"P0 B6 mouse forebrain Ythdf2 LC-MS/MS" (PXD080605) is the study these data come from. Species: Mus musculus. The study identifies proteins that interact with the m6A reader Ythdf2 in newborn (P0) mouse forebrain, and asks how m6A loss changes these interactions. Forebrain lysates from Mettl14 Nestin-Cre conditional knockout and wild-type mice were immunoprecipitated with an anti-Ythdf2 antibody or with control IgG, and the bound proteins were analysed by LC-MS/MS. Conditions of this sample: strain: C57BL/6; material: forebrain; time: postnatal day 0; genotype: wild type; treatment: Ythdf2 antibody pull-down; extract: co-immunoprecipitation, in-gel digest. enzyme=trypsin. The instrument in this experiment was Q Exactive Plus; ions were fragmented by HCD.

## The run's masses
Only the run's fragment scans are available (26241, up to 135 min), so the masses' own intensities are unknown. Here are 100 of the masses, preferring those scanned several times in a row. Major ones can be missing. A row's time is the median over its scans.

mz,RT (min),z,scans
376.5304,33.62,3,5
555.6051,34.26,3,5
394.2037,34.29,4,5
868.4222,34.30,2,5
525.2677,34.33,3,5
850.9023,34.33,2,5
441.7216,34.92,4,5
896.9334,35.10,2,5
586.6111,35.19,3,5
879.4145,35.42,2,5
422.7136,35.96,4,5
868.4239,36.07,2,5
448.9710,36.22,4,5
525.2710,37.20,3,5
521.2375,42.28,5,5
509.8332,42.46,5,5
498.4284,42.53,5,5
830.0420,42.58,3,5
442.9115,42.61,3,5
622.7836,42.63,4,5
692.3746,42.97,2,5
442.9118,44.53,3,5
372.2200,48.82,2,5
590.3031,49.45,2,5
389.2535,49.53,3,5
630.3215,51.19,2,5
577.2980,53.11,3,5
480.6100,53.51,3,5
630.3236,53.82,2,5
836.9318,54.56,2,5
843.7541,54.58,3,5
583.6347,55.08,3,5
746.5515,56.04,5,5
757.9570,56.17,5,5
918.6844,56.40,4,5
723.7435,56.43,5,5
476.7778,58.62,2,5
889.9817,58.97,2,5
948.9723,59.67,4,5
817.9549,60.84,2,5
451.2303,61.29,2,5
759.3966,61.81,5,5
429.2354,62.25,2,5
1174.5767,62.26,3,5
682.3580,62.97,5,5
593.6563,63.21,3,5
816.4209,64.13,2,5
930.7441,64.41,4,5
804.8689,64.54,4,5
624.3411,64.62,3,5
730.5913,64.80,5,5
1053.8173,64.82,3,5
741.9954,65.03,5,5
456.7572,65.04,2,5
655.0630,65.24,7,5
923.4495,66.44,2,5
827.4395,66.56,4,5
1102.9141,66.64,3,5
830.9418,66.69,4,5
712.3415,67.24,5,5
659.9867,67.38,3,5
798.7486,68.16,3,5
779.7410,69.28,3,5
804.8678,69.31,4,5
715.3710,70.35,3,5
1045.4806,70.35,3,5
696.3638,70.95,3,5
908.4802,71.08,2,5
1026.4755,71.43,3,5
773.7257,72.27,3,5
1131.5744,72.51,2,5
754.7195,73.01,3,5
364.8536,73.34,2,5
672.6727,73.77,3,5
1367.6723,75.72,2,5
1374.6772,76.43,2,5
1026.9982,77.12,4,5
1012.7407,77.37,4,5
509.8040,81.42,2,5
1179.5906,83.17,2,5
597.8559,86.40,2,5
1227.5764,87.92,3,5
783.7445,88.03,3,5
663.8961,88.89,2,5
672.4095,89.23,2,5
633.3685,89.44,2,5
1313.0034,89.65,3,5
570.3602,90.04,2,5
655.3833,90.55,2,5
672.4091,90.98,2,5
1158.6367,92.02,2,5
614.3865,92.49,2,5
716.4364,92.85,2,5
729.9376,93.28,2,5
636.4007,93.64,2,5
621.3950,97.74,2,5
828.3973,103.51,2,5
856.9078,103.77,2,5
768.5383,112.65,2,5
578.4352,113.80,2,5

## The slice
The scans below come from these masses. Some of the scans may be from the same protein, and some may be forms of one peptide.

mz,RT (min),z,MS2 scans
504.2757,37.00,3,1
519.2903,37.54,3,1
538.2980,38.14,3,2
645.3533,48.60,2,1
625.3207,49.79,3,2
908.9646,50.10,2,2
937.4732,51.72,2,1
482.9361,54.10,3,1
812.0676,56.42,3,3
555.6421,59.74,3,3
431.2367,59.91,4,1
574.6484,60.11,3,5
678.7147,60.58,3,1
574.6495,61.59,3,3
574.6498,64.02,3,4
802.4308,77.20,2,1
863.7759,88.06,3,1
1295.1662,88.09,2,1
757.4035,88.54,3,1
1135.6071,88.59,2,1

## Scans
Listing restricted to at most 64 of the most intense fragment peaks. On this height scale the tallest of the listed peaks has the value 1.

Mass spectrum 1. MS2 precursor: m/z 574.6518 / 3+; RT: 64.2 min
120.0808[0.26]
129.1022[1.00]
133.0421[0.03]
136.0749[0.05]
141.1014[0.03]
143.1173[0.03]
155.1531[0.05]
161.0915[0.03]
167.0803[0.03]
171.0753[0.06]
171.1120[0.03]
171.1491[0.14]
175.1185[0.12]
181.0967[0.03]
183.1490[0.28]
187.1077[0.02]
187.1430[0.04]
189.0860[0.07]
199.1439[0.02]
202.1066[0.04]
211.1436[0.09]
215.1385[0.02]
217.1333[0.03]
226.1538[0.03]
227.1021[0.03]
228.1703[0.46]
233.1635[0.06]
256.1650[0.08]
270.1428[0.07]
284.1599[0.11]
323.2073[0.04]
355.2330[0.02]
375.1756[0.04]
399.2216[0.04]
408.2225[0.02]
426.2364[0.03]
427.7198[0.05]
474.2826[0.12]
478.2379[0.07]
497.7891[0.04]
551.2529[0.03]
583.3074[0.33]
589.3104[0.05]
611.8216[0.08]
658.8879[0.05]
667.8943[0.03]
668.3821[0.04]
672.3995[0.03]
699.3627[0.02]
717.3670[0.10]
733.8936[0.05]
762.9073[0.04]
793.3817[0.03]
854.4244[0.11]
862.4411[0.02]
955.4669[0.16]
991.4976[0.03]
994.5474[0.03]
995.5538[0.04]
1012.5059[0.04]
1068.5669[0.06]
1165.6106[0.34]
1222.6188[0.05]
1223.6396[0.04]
Leading candidate: (cam)-VVSTLPITHQDWLR, 0.70; else other, 0.30
Peak labels: 129.10 = a1, 161.09 = internal ST-CO, 171.08 = internal ST-H2O, 175.12 = y1, 183.15 = internal LP-CO, 187.11 = internal VS, 187.14 = internal TL-CO, 189.09 = internal ST, 211.14 = internal LP, 215.14 = internal TL, 228.17 = a2, 256.17 = b2, 399.22 = internal STLP, 426.24 = b4-H2O, 427.72 = y6^2+, 474.28 = y3, 478.24 = y7^2+, 583.31 = y9^2+, 589.31 = y4, 699.36 = y5-H2O, 717.37 = y5, 733.89 = y12^2+, 854.42 = y6, 955.47 = y7, 1068.57 = y8, 1165.61 = y9

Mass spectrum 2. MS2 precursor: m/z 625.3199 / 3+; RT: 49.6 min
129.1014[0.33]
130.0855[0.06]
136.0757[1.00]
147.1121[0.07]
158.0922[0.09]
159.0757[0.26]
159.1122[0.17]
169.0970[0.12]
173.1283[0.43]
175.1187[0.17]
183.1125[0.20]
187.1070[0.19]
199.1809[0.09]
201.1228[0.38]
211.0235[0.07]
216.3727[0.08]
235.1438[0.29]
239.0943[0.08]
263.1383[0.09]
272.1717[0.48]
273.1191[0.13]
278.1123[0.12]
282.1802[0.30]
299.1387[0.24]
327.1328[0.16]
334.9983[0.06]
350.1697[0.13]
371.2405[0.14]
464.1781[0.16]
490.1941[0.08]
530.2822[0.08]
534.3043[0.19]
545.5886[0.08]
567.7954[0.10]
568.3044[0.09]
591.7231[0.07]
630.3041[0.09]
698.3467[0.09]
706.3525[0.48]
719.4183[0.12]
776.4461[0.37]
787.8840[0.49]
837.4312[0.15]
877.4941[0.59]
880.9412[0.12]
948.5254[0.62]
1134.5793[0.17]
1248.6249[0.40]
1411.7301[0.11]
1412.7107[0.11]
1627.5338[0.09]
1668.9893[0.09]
Leading candidate: ISVYYNE(cam)ATGGKYVPR, 0.90
Protein: Tubulin beta-5 chain (Tubb5, P99024)
Peak labels: 136.08 = immonium Y, 158.09 = y1-NH3, 159.08 = internal TG, 159.11 = internal SV-CO, 169.10 = internal SV-H2O, 173.13 = a2, 175.12 = y1, 183.11 = b2-H2O, 187.11 = internal SV, 201.12 = b2, 235.14 = internal VY-CO, 263.14 = internal VY, 272.17 = y2, 278.11 = internal YN, 282.18 = b3-H2O, 299.14 = internal YY-CO, 327.13 = internal YY, 350.17 = internal SVY, 371.24 = y3, 464.18 = internal YNE(cam), 534.30 = y4, 567.80 = y10^2+, 706.35 = y12^2+, 719.42 = y6, 776.45 = y7, 787.88 = y13^2+, 837.43 = y14^2+, 877.49 = y8, 880.94 = y15^2+, 948.53 = y9, 1134.58 = y10, 1248.62 = y11

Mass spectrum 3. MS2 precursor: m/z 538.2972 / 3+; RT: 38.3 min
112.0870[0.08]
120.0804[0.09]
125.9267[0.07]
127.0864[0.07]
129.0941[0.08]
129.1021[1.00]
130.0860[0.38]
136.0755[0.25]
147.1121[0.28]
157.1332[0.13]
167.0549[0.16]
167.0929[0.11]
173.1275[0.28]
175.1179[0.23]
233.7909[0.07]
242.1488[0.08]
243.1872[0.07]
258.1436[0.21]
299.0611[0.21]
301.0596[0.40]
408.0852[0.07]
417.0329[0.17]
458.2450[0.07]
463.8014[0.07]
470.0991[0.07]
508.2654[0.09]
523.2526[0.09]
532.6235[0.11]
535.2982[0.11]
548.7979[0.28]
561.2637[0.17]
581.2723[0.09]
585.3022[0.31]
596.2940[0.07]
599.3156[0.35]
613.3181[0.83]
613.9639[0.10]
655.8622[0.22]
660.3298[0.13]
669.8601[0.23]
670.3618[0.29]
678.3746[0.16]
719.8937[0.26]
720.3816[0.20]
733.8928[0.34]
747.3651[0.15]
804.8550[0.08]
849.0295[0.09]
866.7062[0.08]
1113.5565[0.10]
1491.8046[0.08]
Leading candidate: (cam)-RLEELRNQELQK, 0.40; else RLEE(cam)LRNQELQK, 0.15; else RLE(cam)ELRNQELQK, 0.15; else other, 0.30
Localization is not certain.
Protein: Paraspeckle component 1 (Pspc1, Q8R326), if the peptide is right
Peak labels (first sequence): 112.09 = immonium R-NH3, 129.10 = y1-H2O, 130.09 = y1-NH3, 147.11 = y1, 258.14 = y2-NH3, 458.25 = y7^2+, 532.62 = p-NH3^3+, 548.80 = b8^2+, 585.30 = b4, 613.32 = b9^2+, 669.86 = b10^2+, 670.36 = b10^2+ M+1, 733.89 = b11^2+

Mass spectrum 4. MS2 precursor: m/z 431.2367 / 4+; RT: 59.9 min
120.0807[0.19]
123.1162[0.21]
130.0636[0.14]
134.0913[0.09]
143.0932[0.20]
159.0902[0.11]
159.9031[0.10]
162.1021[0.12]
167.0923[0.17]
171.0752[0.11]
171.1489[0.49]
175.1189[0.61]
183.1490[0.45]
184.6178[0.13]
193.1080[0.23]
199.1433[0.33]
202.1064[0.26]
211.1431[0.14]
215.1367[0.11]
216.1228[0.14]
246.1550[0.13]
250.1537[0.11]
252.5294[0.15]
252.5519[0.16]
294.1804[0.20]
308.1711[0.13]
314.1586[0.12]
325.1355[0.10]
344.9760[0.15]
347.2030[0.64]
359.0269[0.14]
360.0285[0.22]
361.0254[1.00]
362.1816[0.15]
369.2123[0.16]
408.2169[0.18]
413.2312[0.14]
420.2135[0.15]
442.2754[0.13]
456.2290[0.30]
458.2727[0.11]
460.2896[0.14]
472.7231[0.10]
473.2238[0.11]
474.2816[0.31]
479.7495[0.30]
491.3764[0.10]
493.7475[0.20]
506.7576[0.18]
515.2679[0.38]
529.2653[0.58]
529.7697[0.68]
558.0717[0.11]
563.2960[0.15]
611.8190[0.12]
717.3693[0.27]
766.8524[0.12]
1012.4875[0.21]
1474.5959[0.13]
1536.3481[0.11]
Leading candidate: VVSTLPITH(cam)QDWLR, 0.75; else other, 0.25
Peak labels: 159.09 = immonium W, 171.15 = a2, 175.12 = y1, 199.14 = b2, 369.21 = b4-H2O, 408.22 = y9^3+, 456.23 = y6^2+, 474.28 = y3, 506.76 = y7^2+, 563.30 = y8^2+, 611.82 = y9^2+, 717.37 = y5, 1012.49 = y7

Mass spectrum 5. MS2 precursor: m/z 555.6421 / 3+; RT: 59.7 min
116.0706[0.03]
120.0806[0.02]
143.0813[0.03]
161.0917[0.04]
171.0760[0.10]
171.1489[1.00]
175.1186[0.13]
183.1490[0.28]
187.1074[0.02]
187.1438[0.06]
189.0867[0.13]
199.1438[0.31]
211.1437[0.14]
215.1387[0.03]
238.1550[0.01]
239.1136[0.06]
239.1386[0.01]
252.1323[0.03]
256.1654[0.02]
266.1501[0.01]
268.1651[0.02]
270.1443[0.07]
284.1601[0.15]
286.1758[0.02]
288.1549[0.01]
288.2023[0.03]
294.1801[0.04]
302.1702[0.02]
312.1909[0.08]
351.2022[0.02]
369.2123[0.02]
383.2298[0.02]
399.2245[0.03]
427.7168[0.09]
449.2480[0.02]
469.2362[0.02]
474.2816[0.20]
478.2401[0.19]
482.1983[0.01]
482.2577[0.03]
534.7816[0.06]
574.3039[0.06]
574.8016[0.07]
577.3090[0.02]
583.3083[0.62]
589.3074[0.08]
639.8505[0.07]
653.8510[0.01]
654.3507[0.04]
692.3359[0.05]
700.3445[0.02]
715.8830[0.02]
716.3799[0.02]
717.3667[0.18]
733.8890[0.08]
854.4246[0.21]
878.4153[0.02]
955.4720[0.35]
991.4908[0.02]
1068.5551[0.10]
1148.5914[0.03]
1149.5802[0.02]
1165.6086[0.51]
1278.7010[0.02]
Leading candidate: VVSTLPITHQDWLR, 0.99
Peak labels: 161.09 = internal ST-CO, 171.08 = internal ST-H2O, 171.15 = a2, 175.12 = y1, 183.15 = internal LP-CO, 187.11 = internal VS, 187.14 = internal TL-CO, 189.09 = internal ST, 199.14 = b2, 211.14 = internal LP, 215.14 = internal TL, 239.11 = internal TH, 268.17 = b3-H2O, 270.14 = internal VST-H2O, 284.16 = internal STL-H2O, 286.18 = b3, 288.15 = internal VST, 288.20 = y2, 294.18 = internal TLP-H2O, 302.17 = internal STL, 312.19 = internal TLP, 369.21 = b4-H2O, 399.22 = internal STLP, 427.72 = y6^2+, 449.25 = internal PITH, 469.24 = y7-H2O^2+, 474.28 = y3, 478.24 = y7^2+, 482.20 = internal THQD, 534.78 = y8^2+, 574.30 = y9-H2O^2+, 574.80 = y9-H2O^2+ M+1, 577.31 = internal PITHQ, 583.31 = y9^2+, 589.31 = y4, 639.85 = y10^2+, 692.34 = internal PITHQD, 700.34 = y5-NH3, 717.37 = y5, 733.89 = y12^2+, 854.42 = y6, 955.47 = y7, 1068.56 = y8, 1148.59 = y9-NH3, 1165.61 = y9, 1278.70 = y10

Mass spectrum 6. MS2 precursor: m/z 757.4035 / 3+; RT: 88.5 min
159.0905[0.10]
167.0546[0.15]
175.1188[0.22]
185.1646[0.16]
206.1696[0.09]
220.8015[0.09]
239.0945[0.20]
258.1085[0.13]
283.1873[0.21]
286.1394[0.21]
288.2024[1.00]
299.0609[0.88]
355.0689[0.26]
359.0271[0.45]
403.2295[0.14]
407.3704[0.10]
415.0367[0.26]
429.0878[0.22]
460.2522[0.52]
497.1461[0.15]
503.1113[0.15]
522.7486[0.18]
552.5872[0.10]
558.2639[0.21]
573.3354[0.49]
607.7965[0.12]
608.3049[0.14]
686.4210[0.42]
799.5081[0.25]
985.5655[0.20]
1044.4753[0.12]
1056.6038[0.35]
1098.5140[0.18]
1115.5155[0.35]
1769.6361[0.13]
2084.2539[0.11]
Leading candidate: VLNTGSDVEEAVADALLLGDIR, 0.99
Protein: CLIP-associating protein 2 (Clasp2, Q8BRT1)
Peak labels: 175.12 = y1, 185.16 = a2, 258.11 = internal ADA, 286.14 = internal VAD, 288.20 = y2, 403.23 = y3, 460.25 = y4, 573.34 = y5, 686.42 = y6, 799.51 = y7, 985.57 = y9, 1044.48 = b10, 1056.60 = y10, 1115.52 = b11

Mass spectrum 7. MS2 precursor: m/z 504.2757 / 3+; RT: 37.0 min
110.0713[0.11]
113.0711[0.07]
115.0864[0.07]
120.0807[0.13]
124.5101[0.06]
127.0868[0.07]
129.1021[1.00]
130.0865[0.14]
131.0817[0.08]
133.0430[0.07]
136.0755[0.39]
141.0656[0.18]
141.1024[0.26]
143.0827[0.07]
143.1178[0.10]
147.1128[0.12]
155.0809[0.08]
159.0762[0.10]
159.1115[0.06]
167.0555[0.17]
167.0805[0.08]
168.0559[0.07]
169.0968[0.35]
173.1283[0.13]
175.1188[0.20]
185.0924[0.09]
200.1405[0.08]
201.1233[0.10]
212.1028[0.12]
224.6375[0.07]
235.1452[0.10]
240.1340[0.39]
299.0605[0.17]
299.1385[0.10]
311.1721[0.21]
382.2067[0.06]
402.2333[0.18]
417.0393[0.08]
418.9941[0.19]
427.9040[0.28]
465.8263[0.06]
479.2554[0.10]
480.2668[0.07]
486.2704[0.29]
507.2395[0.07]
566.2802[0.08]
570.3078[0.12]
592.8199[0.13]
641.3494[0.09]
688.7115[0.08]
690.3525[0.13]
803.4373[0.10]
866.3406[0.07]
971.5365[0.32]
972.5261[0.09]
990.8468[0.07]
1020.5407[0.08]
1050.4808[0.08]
Leading candidate: ASAPAAAPALC(cam)KPASK, 0.99
Protein: Trinucleotide repeat-containing gene 6C protein (Tnrc6c, Q3UHC0)
Peak labels: 129.10 = y1-H2O, 130.09 = y1-NH3, 131.08 = a2, 133.04 = immonium C(cam), 141.07 = b2-H2O, 147.11 = y1, 159.08 = b2, 212.10 = b3-H2O, 240.13 = internal APA, 311.17 = internal APAA, 402.23 = y4, 427.90 = y13^3+, 486.27 = y9^2+, 570.31 = internal PALC(cam)K, 592.82 = y12^2+, 641.35 = y13^2+, 690.35 = y6, 803.44 = y7, 971.54 = y9

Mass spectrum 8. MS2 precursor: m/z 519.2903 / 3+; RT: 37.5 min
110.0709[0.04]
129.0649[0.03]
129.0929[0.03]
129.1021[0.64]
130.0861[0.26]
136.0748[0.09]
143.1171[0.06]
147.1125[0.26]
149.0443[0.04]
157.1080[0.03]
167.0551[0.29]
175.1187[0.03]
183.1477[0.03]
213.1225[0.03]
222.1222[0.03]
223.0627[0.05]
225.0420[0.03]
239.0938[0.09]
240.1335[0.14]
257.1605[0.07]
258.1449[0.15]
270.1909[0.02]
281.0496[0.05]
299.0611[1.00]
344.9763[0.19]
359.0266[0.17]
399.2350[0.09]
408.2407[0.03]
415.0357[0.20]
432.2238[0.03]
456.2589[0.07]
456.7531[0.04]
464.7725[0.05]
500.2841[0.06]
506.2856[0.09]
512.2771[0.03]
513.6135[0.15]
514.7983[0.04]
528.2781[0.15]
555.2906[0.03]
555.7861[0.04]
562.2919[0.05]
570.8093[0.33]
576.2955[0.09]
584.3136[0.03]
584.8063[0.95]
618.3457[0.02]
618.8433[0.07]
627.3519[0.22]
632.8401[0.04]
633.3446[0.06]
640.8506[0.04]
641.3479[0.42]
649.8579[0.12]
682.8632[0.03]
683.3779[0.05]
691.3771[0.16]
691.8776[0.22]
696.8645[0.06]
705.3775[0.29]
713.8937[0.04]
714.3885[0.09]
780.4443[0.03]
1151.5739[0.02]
Leading candidate: RLEELRNQELQK, 0.99
Protein: Paraspeckle component 1 (Pspc1, Q8R326)
Peak labels: 129.10 = y1-H2O, 130.09 = y1-NH3, 147.11 = y1, 257.16 = y2-H2O, 258.14 = y2-NH3, 270.19 = b2, 399.24 = b3, 456.26 = b7^2+, 500.28 = a4, 506.29 = y8-NH3^2+, 513.61 = p-NH3^3+, 514.80 = y8^2+, 528.28 = b4, 570.81 = y9-NH3^2+, 576.30 = b9-NH3^2+, 584.81 = b9^2+, 632.84 = b10-NH3^2+, 633.34 = b10-NH3^2+ M+1, 641.35 = b10^2+, 691.38 = y11-H2O^2+, 691.88 = y11-H2O^2+ M+1, 696.86 = b11-NH3^2+, 705.38 = b11^2+, 1151.57 = b9-NH3

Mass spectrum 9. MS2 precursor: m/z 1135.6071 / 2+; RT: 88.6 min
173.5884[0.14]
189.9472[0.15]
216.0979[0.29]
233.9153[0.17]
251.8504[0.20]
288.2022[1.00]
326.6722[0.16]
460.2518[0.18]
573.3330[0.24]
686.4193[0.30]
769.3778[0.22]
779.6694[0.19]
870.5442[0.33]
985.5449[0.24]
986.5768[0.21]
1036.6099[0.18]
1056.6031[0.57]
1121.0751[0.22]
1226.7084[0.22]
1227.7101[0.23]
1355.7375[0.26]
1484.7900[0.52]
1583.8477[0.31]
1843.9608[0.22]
Same neutral mass as scan 6, in a different charge state and at about the same time. Shared peaks include scan 6's y2, y4, y5, y6 and y10.
Leading candidate: VLNTGSDVEEAVADALLLGDIR, 0.90
Protein: CLIP-associating protein 2 (Clasp2, Q8BRT1)
Peak labels: 216.10 = internal NT, 288.20 = y2, 460.25 = y4, 573.33 = y5, 686.42 = y6, 769.38 = b8-NH3, 870.54 = y8, 1056.60 = y10, 1226.71 = y12, 1227.71 = y12 M+1, 1355.74 = y13, 1484.79 = y14, 1583.85 = y15

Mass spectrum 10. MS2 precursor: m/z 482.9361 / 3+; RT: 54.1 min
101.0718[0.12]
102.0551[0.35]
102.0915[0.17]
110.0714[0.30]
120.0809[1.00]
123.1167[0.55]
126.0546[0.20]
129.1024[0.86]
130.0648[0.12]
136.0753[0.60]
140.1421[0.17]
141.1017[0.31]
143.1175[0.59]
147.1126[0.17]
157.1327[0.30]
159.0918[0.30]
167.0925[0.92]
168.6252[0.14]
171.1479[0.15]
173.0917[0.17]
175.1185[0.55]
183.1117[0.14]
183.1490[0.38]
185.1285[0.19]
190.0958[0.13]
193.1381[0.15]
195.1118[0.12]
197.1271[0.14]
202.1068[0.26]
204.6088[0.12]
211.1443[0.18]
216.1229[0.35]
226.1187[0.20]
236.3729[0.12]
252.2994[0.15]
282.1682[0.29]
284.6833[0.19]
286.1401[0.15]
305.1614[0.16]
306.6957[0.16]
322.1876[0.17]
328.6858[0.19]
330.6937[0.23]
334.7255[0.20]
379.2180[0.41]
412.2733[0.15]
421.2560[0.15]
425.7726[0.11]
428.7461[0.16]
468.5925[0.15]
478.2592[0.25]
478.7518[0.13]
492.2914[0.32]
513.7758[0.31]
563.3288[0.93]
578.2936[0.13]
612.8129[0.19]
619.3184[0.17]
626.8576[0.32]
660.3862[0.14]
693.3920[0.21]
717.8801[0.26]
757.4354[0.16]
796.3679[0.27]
Leading candidate: H(cam)GRYLTVAAVFR, 0.65; else (cam)-HGRYLTVAAVFR, 0.05; else other, 0.30
Localization is not certain.
Protein: Tubulin beta-5 chain (Tubb5, P99024) (or a close relative), if the peptide is right
Peak labels (first sequence): 110.07 = immonium H, 120.08 = immonium F, 136.08 = immonium Y, 167.09 = a1, 175.12 = y1, 204.61 = b3^2+, 282.17 = y5^2+, 286.14 = b4^2+, 305.16 = y2-NH3, 322.19 = y2, 421.26 = y3, 478.26 = b8^2+, 492.29 = y4, 513.78 = b9^2+, 563.33 = y5, 626.86 = y11^2+

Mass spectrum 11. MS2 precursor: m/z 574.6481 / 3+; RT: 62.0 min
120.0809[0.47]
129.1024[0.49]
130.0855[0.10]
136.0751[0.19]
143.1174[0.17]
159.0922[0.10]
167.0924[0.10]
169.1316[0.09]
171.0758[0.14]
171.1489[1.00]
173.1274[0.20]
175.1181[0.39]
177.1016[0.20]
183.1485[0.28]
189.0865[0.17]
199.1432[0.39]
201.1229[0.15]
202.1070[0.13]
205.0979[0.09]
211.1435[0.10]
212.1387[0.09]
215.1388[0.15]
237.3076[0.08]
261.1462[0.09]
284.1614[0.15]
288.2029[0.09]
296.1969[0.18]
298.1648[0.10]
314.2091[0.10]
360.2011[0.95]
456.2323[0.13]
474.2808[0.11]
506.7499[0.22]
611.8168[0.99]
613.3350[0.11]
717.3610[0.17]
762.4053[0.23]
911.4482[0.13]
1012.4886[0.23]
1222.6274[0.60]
Relative to scan 5, this peptide measures about 57.02 Da heavier. The peaks in common include that scan's b2, y1, y2, y3 and y5. Shifted by that mass, divided by the ion's charge: scan 5's y6 to 911.45, y6^2+ to 456.23, y7 to 1012.49, y7^2+ to 506.75, y9 to 1222.63.
Leading candidate: VVSTLPITH(cam)QDWLR, 0.75; else other, 0.25
Peak labels: 159.09 = immonium W, 171.08 = internal ST-H2O, 171.15 = a2, 175.12 = y1, 183.15 = internal LP-CO, 189.09 = internal ST, 199.14 = b2, 211.14 = internal LP, 215.14 = internal TL, 288.20 = y2, 456.23 = y6^2+, 474.28 = y3, 506.75 = y7^2+, 611.82 = y9^2+, 717.36 = y5, 762.41 = y12^2+, 911.45 = y6, 1012.49 = y7, 1222.63 = y9

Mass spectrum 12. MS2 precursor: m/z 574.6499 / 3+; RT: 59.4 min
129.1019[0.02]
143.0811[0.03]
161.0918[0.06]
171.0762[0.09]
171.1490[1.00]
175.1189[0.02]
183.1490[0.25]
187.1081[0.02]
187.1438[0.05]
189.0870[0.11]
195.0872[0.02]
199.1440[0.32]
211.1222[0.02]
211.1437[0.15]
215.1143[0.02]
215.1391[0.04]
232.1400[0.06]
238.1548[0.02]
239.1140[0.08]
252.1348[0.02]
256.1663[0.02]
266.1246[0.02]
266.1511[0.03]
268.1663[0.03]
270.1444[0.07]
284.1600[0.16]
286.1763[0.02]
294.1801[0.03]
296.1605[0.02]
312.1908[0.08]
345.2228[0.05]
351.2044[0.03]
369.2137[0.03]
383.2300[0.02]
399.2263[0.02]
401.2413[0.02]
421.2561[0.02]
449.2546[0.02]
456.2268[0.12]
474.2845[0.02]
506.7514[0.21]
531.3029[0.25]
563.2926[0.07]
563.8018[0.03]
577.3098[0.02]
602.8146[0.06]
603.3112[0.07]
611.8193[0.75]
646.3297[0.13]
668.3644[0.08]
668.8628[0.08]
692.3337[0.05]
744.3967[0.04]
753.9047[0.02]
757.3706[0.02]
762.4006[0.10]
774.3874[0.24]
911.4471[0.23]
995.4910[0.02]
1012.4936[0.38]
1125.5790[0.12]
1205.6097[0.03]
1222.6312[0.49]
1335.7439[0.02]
Leading candidate: unknown

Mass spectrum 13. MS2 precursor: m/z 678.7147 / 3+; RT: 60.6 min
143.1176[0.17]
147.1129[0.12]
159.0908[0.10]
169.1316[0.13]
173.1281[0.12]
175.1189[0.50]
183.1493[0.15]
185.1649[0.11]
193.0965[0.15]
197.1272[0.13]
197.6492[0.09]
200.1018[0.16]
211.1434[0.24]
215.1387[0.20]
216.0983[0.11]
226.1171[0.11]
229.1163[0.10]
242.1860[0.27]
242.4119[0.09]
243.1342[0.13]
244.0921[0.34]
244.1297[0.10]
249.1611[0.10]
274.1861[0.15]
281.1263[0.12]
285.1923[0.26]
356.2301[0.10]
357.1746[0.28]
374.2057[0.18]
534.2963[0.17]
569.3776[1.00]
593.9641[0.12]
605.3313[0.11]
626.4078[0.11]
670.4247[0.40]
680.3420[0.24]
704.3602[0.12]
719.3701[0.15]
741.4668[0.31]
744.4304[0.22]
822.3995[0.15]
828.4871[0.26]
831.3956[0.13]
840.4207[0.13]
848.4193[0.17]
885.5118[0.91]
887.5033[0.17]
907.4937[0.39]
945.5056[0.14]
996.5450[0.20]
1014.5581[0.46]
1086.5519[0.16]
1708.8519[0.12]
Leading candidate: IKEYPLYIEGSATPVVVR, 0.99
Protein: FERM domain-containing protein 4A (Frmd4a, Q8BIE6)
Peak labels: 169.13 = internal PV-CO, 175.12 = y1, 183.15 = internal PL-CO, 197.13 = internal PV, 211.14 = internal PL, 215.14 = internal IE-CO, 216.10 = internal GSA, 242.19 = b2, 243.13 = internal IE, 274.19 = y2, 285.19 = y5^2+, 356.23 = y3-NH3, 357.17 = internal SATP, 374.21 = internal YPL, 534.30 = b4, 569.38 = y5, 670.42 = y6, 741.47 = y7, 744.43 = b6, 828.49 = y8, 885.51 = y9, 907.49 = b7, 996.55 = y10-H2O, 1014.56 = y10

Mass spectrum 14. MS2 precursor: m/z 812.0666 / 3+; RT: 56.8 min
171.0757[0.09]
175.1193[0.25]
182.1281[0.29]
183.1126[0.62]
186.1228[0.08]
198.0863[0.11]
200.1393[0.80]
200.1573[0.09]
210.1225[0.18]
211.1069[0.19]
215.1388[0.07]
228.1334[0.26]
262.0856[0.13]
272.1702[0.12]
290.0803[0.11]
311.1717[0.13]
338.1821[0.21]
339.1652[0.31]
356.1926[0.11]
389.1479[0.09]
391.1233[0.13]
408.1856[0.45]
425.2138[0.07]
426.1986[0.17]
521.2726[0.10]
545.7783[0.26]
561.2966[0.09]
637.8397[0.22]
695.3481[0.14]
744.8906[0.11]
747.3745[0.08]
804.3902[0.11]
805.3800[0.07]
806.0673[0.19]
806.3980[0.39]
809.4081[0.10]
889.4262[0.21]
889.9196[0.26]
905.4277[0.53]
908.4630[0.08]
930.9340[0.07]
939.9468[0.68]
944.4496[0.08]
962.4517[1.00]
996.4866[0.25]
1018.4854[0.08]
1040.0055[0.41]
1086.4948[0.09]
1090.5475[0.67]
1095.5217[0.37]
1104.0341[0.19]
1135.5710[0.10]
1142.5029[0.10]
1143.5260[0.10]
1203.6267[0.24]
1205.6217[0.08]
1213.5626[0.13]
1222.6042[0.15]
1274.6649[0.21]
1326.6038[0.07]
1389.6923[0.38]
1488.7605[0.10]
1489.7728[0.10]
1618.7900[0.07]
Leading candidate: unassigned

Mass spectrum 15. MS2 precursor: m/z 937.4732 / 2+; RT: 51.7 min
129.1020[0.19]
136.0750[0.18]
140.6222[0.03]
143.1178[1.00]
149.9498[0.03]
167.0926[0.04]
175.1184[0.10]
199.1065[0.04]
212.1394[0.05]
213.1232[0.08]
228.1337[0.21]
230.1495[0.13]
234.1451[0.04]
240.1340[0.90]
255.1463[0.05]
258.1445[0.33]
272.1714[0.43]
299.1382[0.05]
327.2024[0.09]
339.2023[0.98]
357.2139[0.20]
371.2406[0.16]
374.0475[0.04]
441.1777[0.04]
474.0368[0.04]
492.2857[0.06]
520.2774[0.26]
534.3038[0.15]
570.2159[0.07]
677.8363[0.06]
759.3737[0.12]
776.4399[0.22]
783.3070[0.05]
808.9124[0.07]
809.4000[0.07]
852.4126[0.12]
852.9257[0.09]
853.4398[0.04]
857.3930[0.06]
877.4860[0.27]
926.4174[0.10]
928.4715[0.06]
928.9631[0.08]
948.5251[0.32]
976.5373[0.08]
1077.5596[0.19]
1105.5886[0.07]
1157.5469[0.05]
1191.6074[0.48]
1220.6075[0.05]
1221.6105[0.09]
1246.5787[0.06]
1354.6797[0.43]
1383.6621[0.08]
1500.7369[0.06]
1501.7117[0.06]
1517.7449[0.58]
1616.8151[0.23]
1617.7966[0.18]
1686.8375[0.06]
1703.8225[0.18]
Same neutral mass as scan 2, in a different charge state, but 2 min later. A modification may sit on another residue here, which would move the fragments between the two sites. Recurring here: scan 2's y1, y2, y3, y4, y7, y8 and y9.
Leading candidate: (cam)-ISVYYNEATGGKYVPR, 0.90
Protein: Tubulin beta-5 chain (Tubb5, P99024)
Peak labels: 136.08 = immonium Y, 143.12 = a1, 175.12 = y1, 230.15 = a2, 240.13 = b2-H2O, 255.15 = y2-NH3, 258.14 = b2, 272.17 = y2, 339.20 = b3-H2O, 357.21 = b3, 371.24 = y3, 441.18 = internal YYN, 520.28 = b4, 534.30 = y4, 570.22 = internal YYNE, 677.84 = y12^2+, 759.37 = y13^2+, 776.44 = y7, 808.91 = y14^2+, 852.41 = y15^2+, 877.49 = y8, 926.42 = b7, 928.47 = p-H2O^2+, 928.96 = p-NH3^2+, 948.53 = y9, 1077.56 = y10, 1191.61 = y11, 1354.68 = y12, 1500.74 = y13-NH3, 1517.74 = y13, 1616.82 = y14, 1686.84 = y15-NH3, 1703.82 = y15

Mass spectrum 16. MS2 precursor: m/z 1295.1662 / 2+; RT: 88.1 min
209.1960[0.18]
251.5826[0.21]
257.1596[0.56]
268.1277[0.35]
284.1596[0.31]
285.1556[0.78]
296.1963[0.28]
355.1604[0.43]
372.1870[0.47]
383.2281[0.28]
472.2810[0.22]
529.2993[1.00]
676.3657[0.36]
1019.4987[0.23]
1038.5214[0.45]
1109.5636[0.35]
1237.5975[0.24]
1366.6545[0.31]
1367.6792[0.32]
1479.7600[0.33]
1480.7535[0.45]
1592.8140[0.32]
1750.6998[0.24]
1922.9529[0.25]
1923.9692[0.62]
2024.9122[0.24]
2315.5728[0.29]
Leading candidate: (cam)-NLSPVVSNELLEQAFSQFGPVEK, 0.45; else other, 0.55
Protein: Paraspeckle component 1 (Pspc1, Q8R326), if the peptide is right
Peak labels: 257.16 = a2, 268.13 = b2-NH3, 284.16 = internal SPV, 285.16 = b2, 296.20 = internal PVV, 355.16 = b3-NH3, 372.19 = b3, 383.23 = internal SPVV, 472.28 = y4, 529.30 = y5, 676.37 = y6, 1038.52 = y9, 1109.56 = y10, 1237.60 = y11, 1366.65 = y12, 1479.76 = y13, 1480.75 = b13, 1592.81 = y14, 1922.95 = y17

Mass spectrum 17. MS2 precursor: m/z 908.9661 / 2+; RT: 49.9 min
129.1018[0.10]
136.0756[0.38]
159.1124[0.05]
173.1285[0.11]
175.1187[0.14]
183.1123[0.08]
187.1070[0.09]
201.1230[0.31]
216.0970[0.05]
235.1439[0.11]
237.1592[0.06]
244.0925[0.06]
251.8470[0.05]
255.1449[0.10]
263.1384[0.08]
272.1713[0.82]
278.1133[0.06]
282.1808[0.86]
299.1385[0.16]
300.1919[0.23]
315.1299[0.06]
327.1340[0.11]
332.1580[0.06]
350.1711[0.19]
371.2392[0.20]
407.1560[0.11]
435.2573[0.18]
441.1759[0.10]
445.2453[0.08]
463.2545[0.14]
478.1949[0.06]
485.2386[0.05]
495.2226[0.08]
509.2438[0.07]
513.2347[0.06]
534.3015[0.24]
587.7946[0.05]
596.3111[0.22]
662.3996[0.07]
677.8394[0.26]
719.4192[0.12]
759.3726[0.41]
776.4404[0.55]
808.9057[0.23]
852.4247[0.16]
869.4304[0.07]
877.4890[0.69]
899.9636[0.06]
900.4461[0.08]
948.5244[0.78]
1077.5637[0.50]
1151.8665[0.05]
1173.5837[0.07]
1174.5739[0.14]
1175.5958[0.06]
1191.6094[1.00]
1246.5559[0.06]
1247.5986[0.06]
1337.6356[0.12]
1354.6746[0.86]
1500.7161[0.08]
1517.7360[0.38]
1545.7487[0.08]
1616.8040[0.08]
Relative to scan 15, this peptide measures about 57.01 Da lighter. Recurring here: scan 15's y11, y12, y12^2+, y13, y13^2+, y14, y14^2+ and y15^2+. Shifted by that mass: that scan's b3 to 300.19, b4 to 463.25.
Leading candidate: ISVYYNEATGGKYVPR, 0.99
Protein: Tubulin beta-5 chain (Tubb5, P99024)
Peak labels: 136.08 = immonium Y, 159.11 = internal SV-CO, 173.13 = a2, 175.12 = y1, 183.11 = b2-H2O, 187.11 = internal SV, 201.12 = b2, 216.10 = internal TGG, 235.14 = internal VY-CO, 244.09 = internal NE, 255.14 = y2-NH3, 263.14 = internal VY, 272.17 = y2, 278.11 = internal YN, 282.18 = b3-H2O, 299.14 = internal YY-CO, 300.19 = b3, 315.13 = internal NEA, 327.13 = internal YY, 332.16 = internal SVY-H2O, 350.17 = internal SVY, 371.24 = y3, 407.16 = internal YNE, 435.26 = a4, 441.18 = internal YYN, 445.25 = b4-H2O, 463.25 = b4, 478.19 = internal YNEA, 513.23 = internal SVYY, 534.30 = y4, 587.79 = y11-NH3^2+, 596.31 = y11^2+, 662.40 = y5, 677.84 = y12^2+, 719.42 = y6, 759.37 = y13^2+, 776.44 = y7, 808.91 = y14^2+, 852.42 = y15^2+, 877.49 = y8, 899.96 = p-H2O^2+, 900.45 = p-NH3^2+, 948.52 = y9, 1077.56 = y10, 1174.57 = y11-NH3, 1191.61 = y11, 1337.64 = y12-NH3, 1354.67 = y12, 1500.72 = y13-NH3, 1517.74 = y13, 1545.75 = b14, 1616.80 = y14

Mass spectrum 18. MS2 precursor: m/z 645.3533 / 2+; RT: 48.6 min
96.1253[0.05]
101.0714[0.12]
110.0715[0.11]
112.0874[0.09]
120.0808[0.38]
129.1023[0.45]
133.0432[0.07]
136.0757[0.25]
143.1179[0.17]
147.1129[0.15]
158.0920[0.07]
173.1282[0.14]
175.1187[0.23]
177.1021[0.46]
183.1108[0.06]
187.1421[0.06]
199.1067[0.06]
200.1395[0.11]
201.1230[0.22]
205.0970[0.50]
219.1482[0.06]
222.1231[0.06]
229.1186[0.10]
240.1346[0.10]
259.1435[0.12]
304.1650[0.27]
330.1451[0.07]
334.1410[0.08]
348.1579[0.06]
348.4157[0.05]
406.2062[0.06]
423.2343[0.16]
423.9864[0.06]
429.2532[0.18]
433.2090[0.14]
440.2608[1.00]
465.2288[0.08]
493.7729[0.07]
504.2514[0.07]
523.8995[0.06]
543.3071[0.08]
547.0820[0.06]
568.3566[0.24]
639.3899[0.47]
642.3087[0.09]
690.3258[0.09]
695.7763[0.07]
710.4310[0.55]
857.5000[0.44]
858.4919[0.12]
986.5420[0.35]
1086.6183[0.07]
Leading candidate: GFVEFAAKPPAR, 0.99
Protein: Paraspeckle component 1 (Pspc1, Q8R326)
Peak labels: 112.09 = immonium R-NH3, 120.08 = immonium F, 158.09 = y1-NH3, 175.12 = y1, 177.10 = a2, 200.14 = internal AK, 201.12 = internal VE-CO, 205.10 = b2, 229.12 = internal VE, 304.17 = b3, 330.15 = internal EFA-H2O, 348.16 = internal EFA, 423.23 = y4-NH3, 429.25 = y8^2+, 433.21 = b4, 440.26 = y4, 493.77 = y9^2+, 543.31 = y10^2+, 568.36 = y5, 639.39 = y6, 710.43 = y7, 857.50 = y8, 986.54 = y9

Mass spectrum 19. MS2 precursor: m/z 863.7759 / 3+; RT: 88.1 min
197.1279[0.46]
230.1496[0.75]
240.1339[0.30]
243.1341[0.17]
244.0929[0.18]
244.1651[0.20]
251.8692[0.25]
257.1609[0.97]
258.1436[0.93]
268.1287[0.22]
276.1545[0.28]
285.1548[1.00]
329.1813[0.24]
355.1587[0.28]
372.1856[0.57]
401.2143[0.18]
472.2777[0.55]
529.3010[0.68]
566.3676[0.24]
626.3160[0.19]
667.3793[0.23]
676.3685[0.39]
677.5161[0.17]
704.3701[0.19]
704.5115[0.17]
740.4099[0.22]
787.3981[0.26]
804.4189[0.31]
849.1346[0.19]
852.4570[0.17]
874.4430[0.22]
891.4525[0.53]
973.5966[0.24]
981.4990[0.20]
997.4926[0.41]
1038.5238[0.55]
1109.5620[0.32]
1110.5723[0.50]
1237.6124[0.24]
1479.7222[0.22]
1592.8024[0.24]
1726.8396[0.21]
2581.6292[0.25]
Leading candidate: (cam)-NLSPVVSNELLEQAFSQFGPVEK, 0.55; else other, 0.45
Protein: Paraspeckle component 1 (Pspc1, Q8R326), if the peptide is right
Peak labels: 197.13 = internal PV, 243.13 = internal EL, 244.09 = internal NE, 257.16 = a2, 258.14 = y2-H2O, 268.13 = b2-NH3, 276.15 = y2, 285.15 = b2, 355.16 = b3-NH3, 372.19 = b3, 401.21 = internal FGPV, 472.28 = y4, 529.30 = y5, 626.32 = internal PVVSNE, 667.38 = b6, 676.37 = y6, 787.40 = y7-NH3, 804.42 = y7, 874.44 = y8-NH3, 891.45 = y8, 997.49 = b9, 1038.52 = y9, 1109.56 = y10, 1110.57 = b10, 1237.61 = y11, 1479.72 = y13, 1592.80 = y14

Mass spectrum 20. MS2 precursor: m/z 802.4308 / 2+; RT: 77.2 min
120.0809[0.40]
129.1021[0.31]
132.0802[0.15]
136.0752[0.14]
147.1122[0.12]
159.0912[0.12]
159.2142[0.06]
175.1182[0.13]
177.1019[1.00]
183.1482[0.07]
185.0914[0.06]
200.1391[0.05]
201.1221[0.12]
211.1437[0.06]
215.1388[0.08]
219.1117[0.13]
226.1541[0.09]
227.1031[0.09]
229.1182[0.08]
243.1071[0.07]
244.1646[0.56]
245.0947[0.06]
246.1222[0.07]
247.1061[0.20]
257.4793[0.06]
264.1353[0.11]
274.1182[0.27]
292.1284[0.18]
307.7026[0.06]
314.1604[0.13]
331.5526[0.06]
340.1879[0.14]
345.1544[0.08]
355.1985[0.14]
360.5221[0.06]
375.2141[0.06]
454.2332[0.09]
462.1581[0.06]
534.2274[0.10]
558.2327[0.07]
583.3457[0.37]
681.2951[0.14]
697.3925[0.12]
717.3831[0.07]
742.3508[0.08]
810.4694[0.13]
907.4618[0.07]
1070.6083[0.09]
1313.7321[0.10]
Leading candidate: (cam)-FSAGNFLINPLEPK, 0.70; else other, 0.30
Protein: SRSF protein kinase 1 (Srpk1, O70551), if the peptide is right
Peak labels: 120.08 = immonium F, 129.10 = y1-H2O, 147.11 = y1, 177.10 = a1, 183.15 = internal PL-CO, 211.14 = internal PL, 226.15 = y2-H2O, 227.10 = internal EP, 243.11 = internal AGN, 244.16 = y2, 264.14 = a2, 274.12 = b2-H2O, 292.13 = b2, 340.19 = internal PLE, 345.15 = b3-H2O, 355.20 = y3-H2O, 534.23 = b5, 583.35 = y5, 681.30 = b6, 697.39 = y6, 810.47 = y7, 907.46 = b8, 1070.61 = y9

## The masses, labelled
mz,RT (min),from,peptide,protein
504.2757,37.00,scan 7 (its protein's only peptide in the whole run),ASAPAAAPALC(cam)KPASK,Tnrc6c (rests on one peptide)
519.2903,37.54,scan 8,RLEELRNQELQK,Pspc1
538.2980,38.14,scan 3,(cam)-RLEELRNQELQK (only a guess),"Pspc1, if the peptide is right"
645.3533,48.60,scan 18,GFVEFAAKPPAR,Pspc1
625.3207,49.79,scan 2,ISVYYNE(cam)ATGGKYVPR,Tubb5
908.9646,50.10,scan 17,ISVYYNEATGGKYVPR,Tubb5
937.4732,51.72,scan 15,(cam)-ISVYYNEATGGKYVPR,Tubb5
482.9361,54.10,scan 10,H(cam)GRYLTVAAVFR (uncertain),"Tubb5 (or a close relative), if the peptide is right"
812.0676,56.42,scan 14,unassigned,-
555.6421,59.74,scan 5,VVSTLPITHQDWLR,-
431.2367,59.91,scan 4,VVSTLPITH(cam)QDWLR (uncertain),-
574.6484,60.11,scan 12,unassigned,-
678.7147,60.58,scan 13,IKEYPLYIEGSATPVVVR,Frmd4a
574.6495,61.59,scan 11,VVSTLPITH(cam)QDWLR (uncertain),-
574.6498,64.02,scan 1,(cam)-VVSTLPITHQDWLR (uncertain),-
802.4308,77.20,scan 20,(cam)-FSAGNFLINPLEPK (uncertain),"Srpk1, if the peptide is right"
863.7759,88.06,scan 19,(cam)-NLSPVVSNELLEQAFSQFGPVEK (uncertain),"Pspc1, if the peptide is right"
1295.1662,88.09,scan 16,(cam)-NLSPVVSNELLEQAFSQFGPVEK (only a guess),"Pspc1, if the peptide is right"
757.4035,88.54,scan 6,VLNTGSDVEEAVADALLLGDIR,Clasp2
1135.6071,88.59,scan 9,VLNTGSDVEEAVADALLLGDIR,Clasp2

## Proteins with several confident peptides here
- Scans 8 and 18: 2 peptides of Paraspeckle component 1 (Pspc1, Q8R326). These scans cover residues 198-209 and 332-343 of its 523 residues. Scans 3, 16 and 19 may belong here too.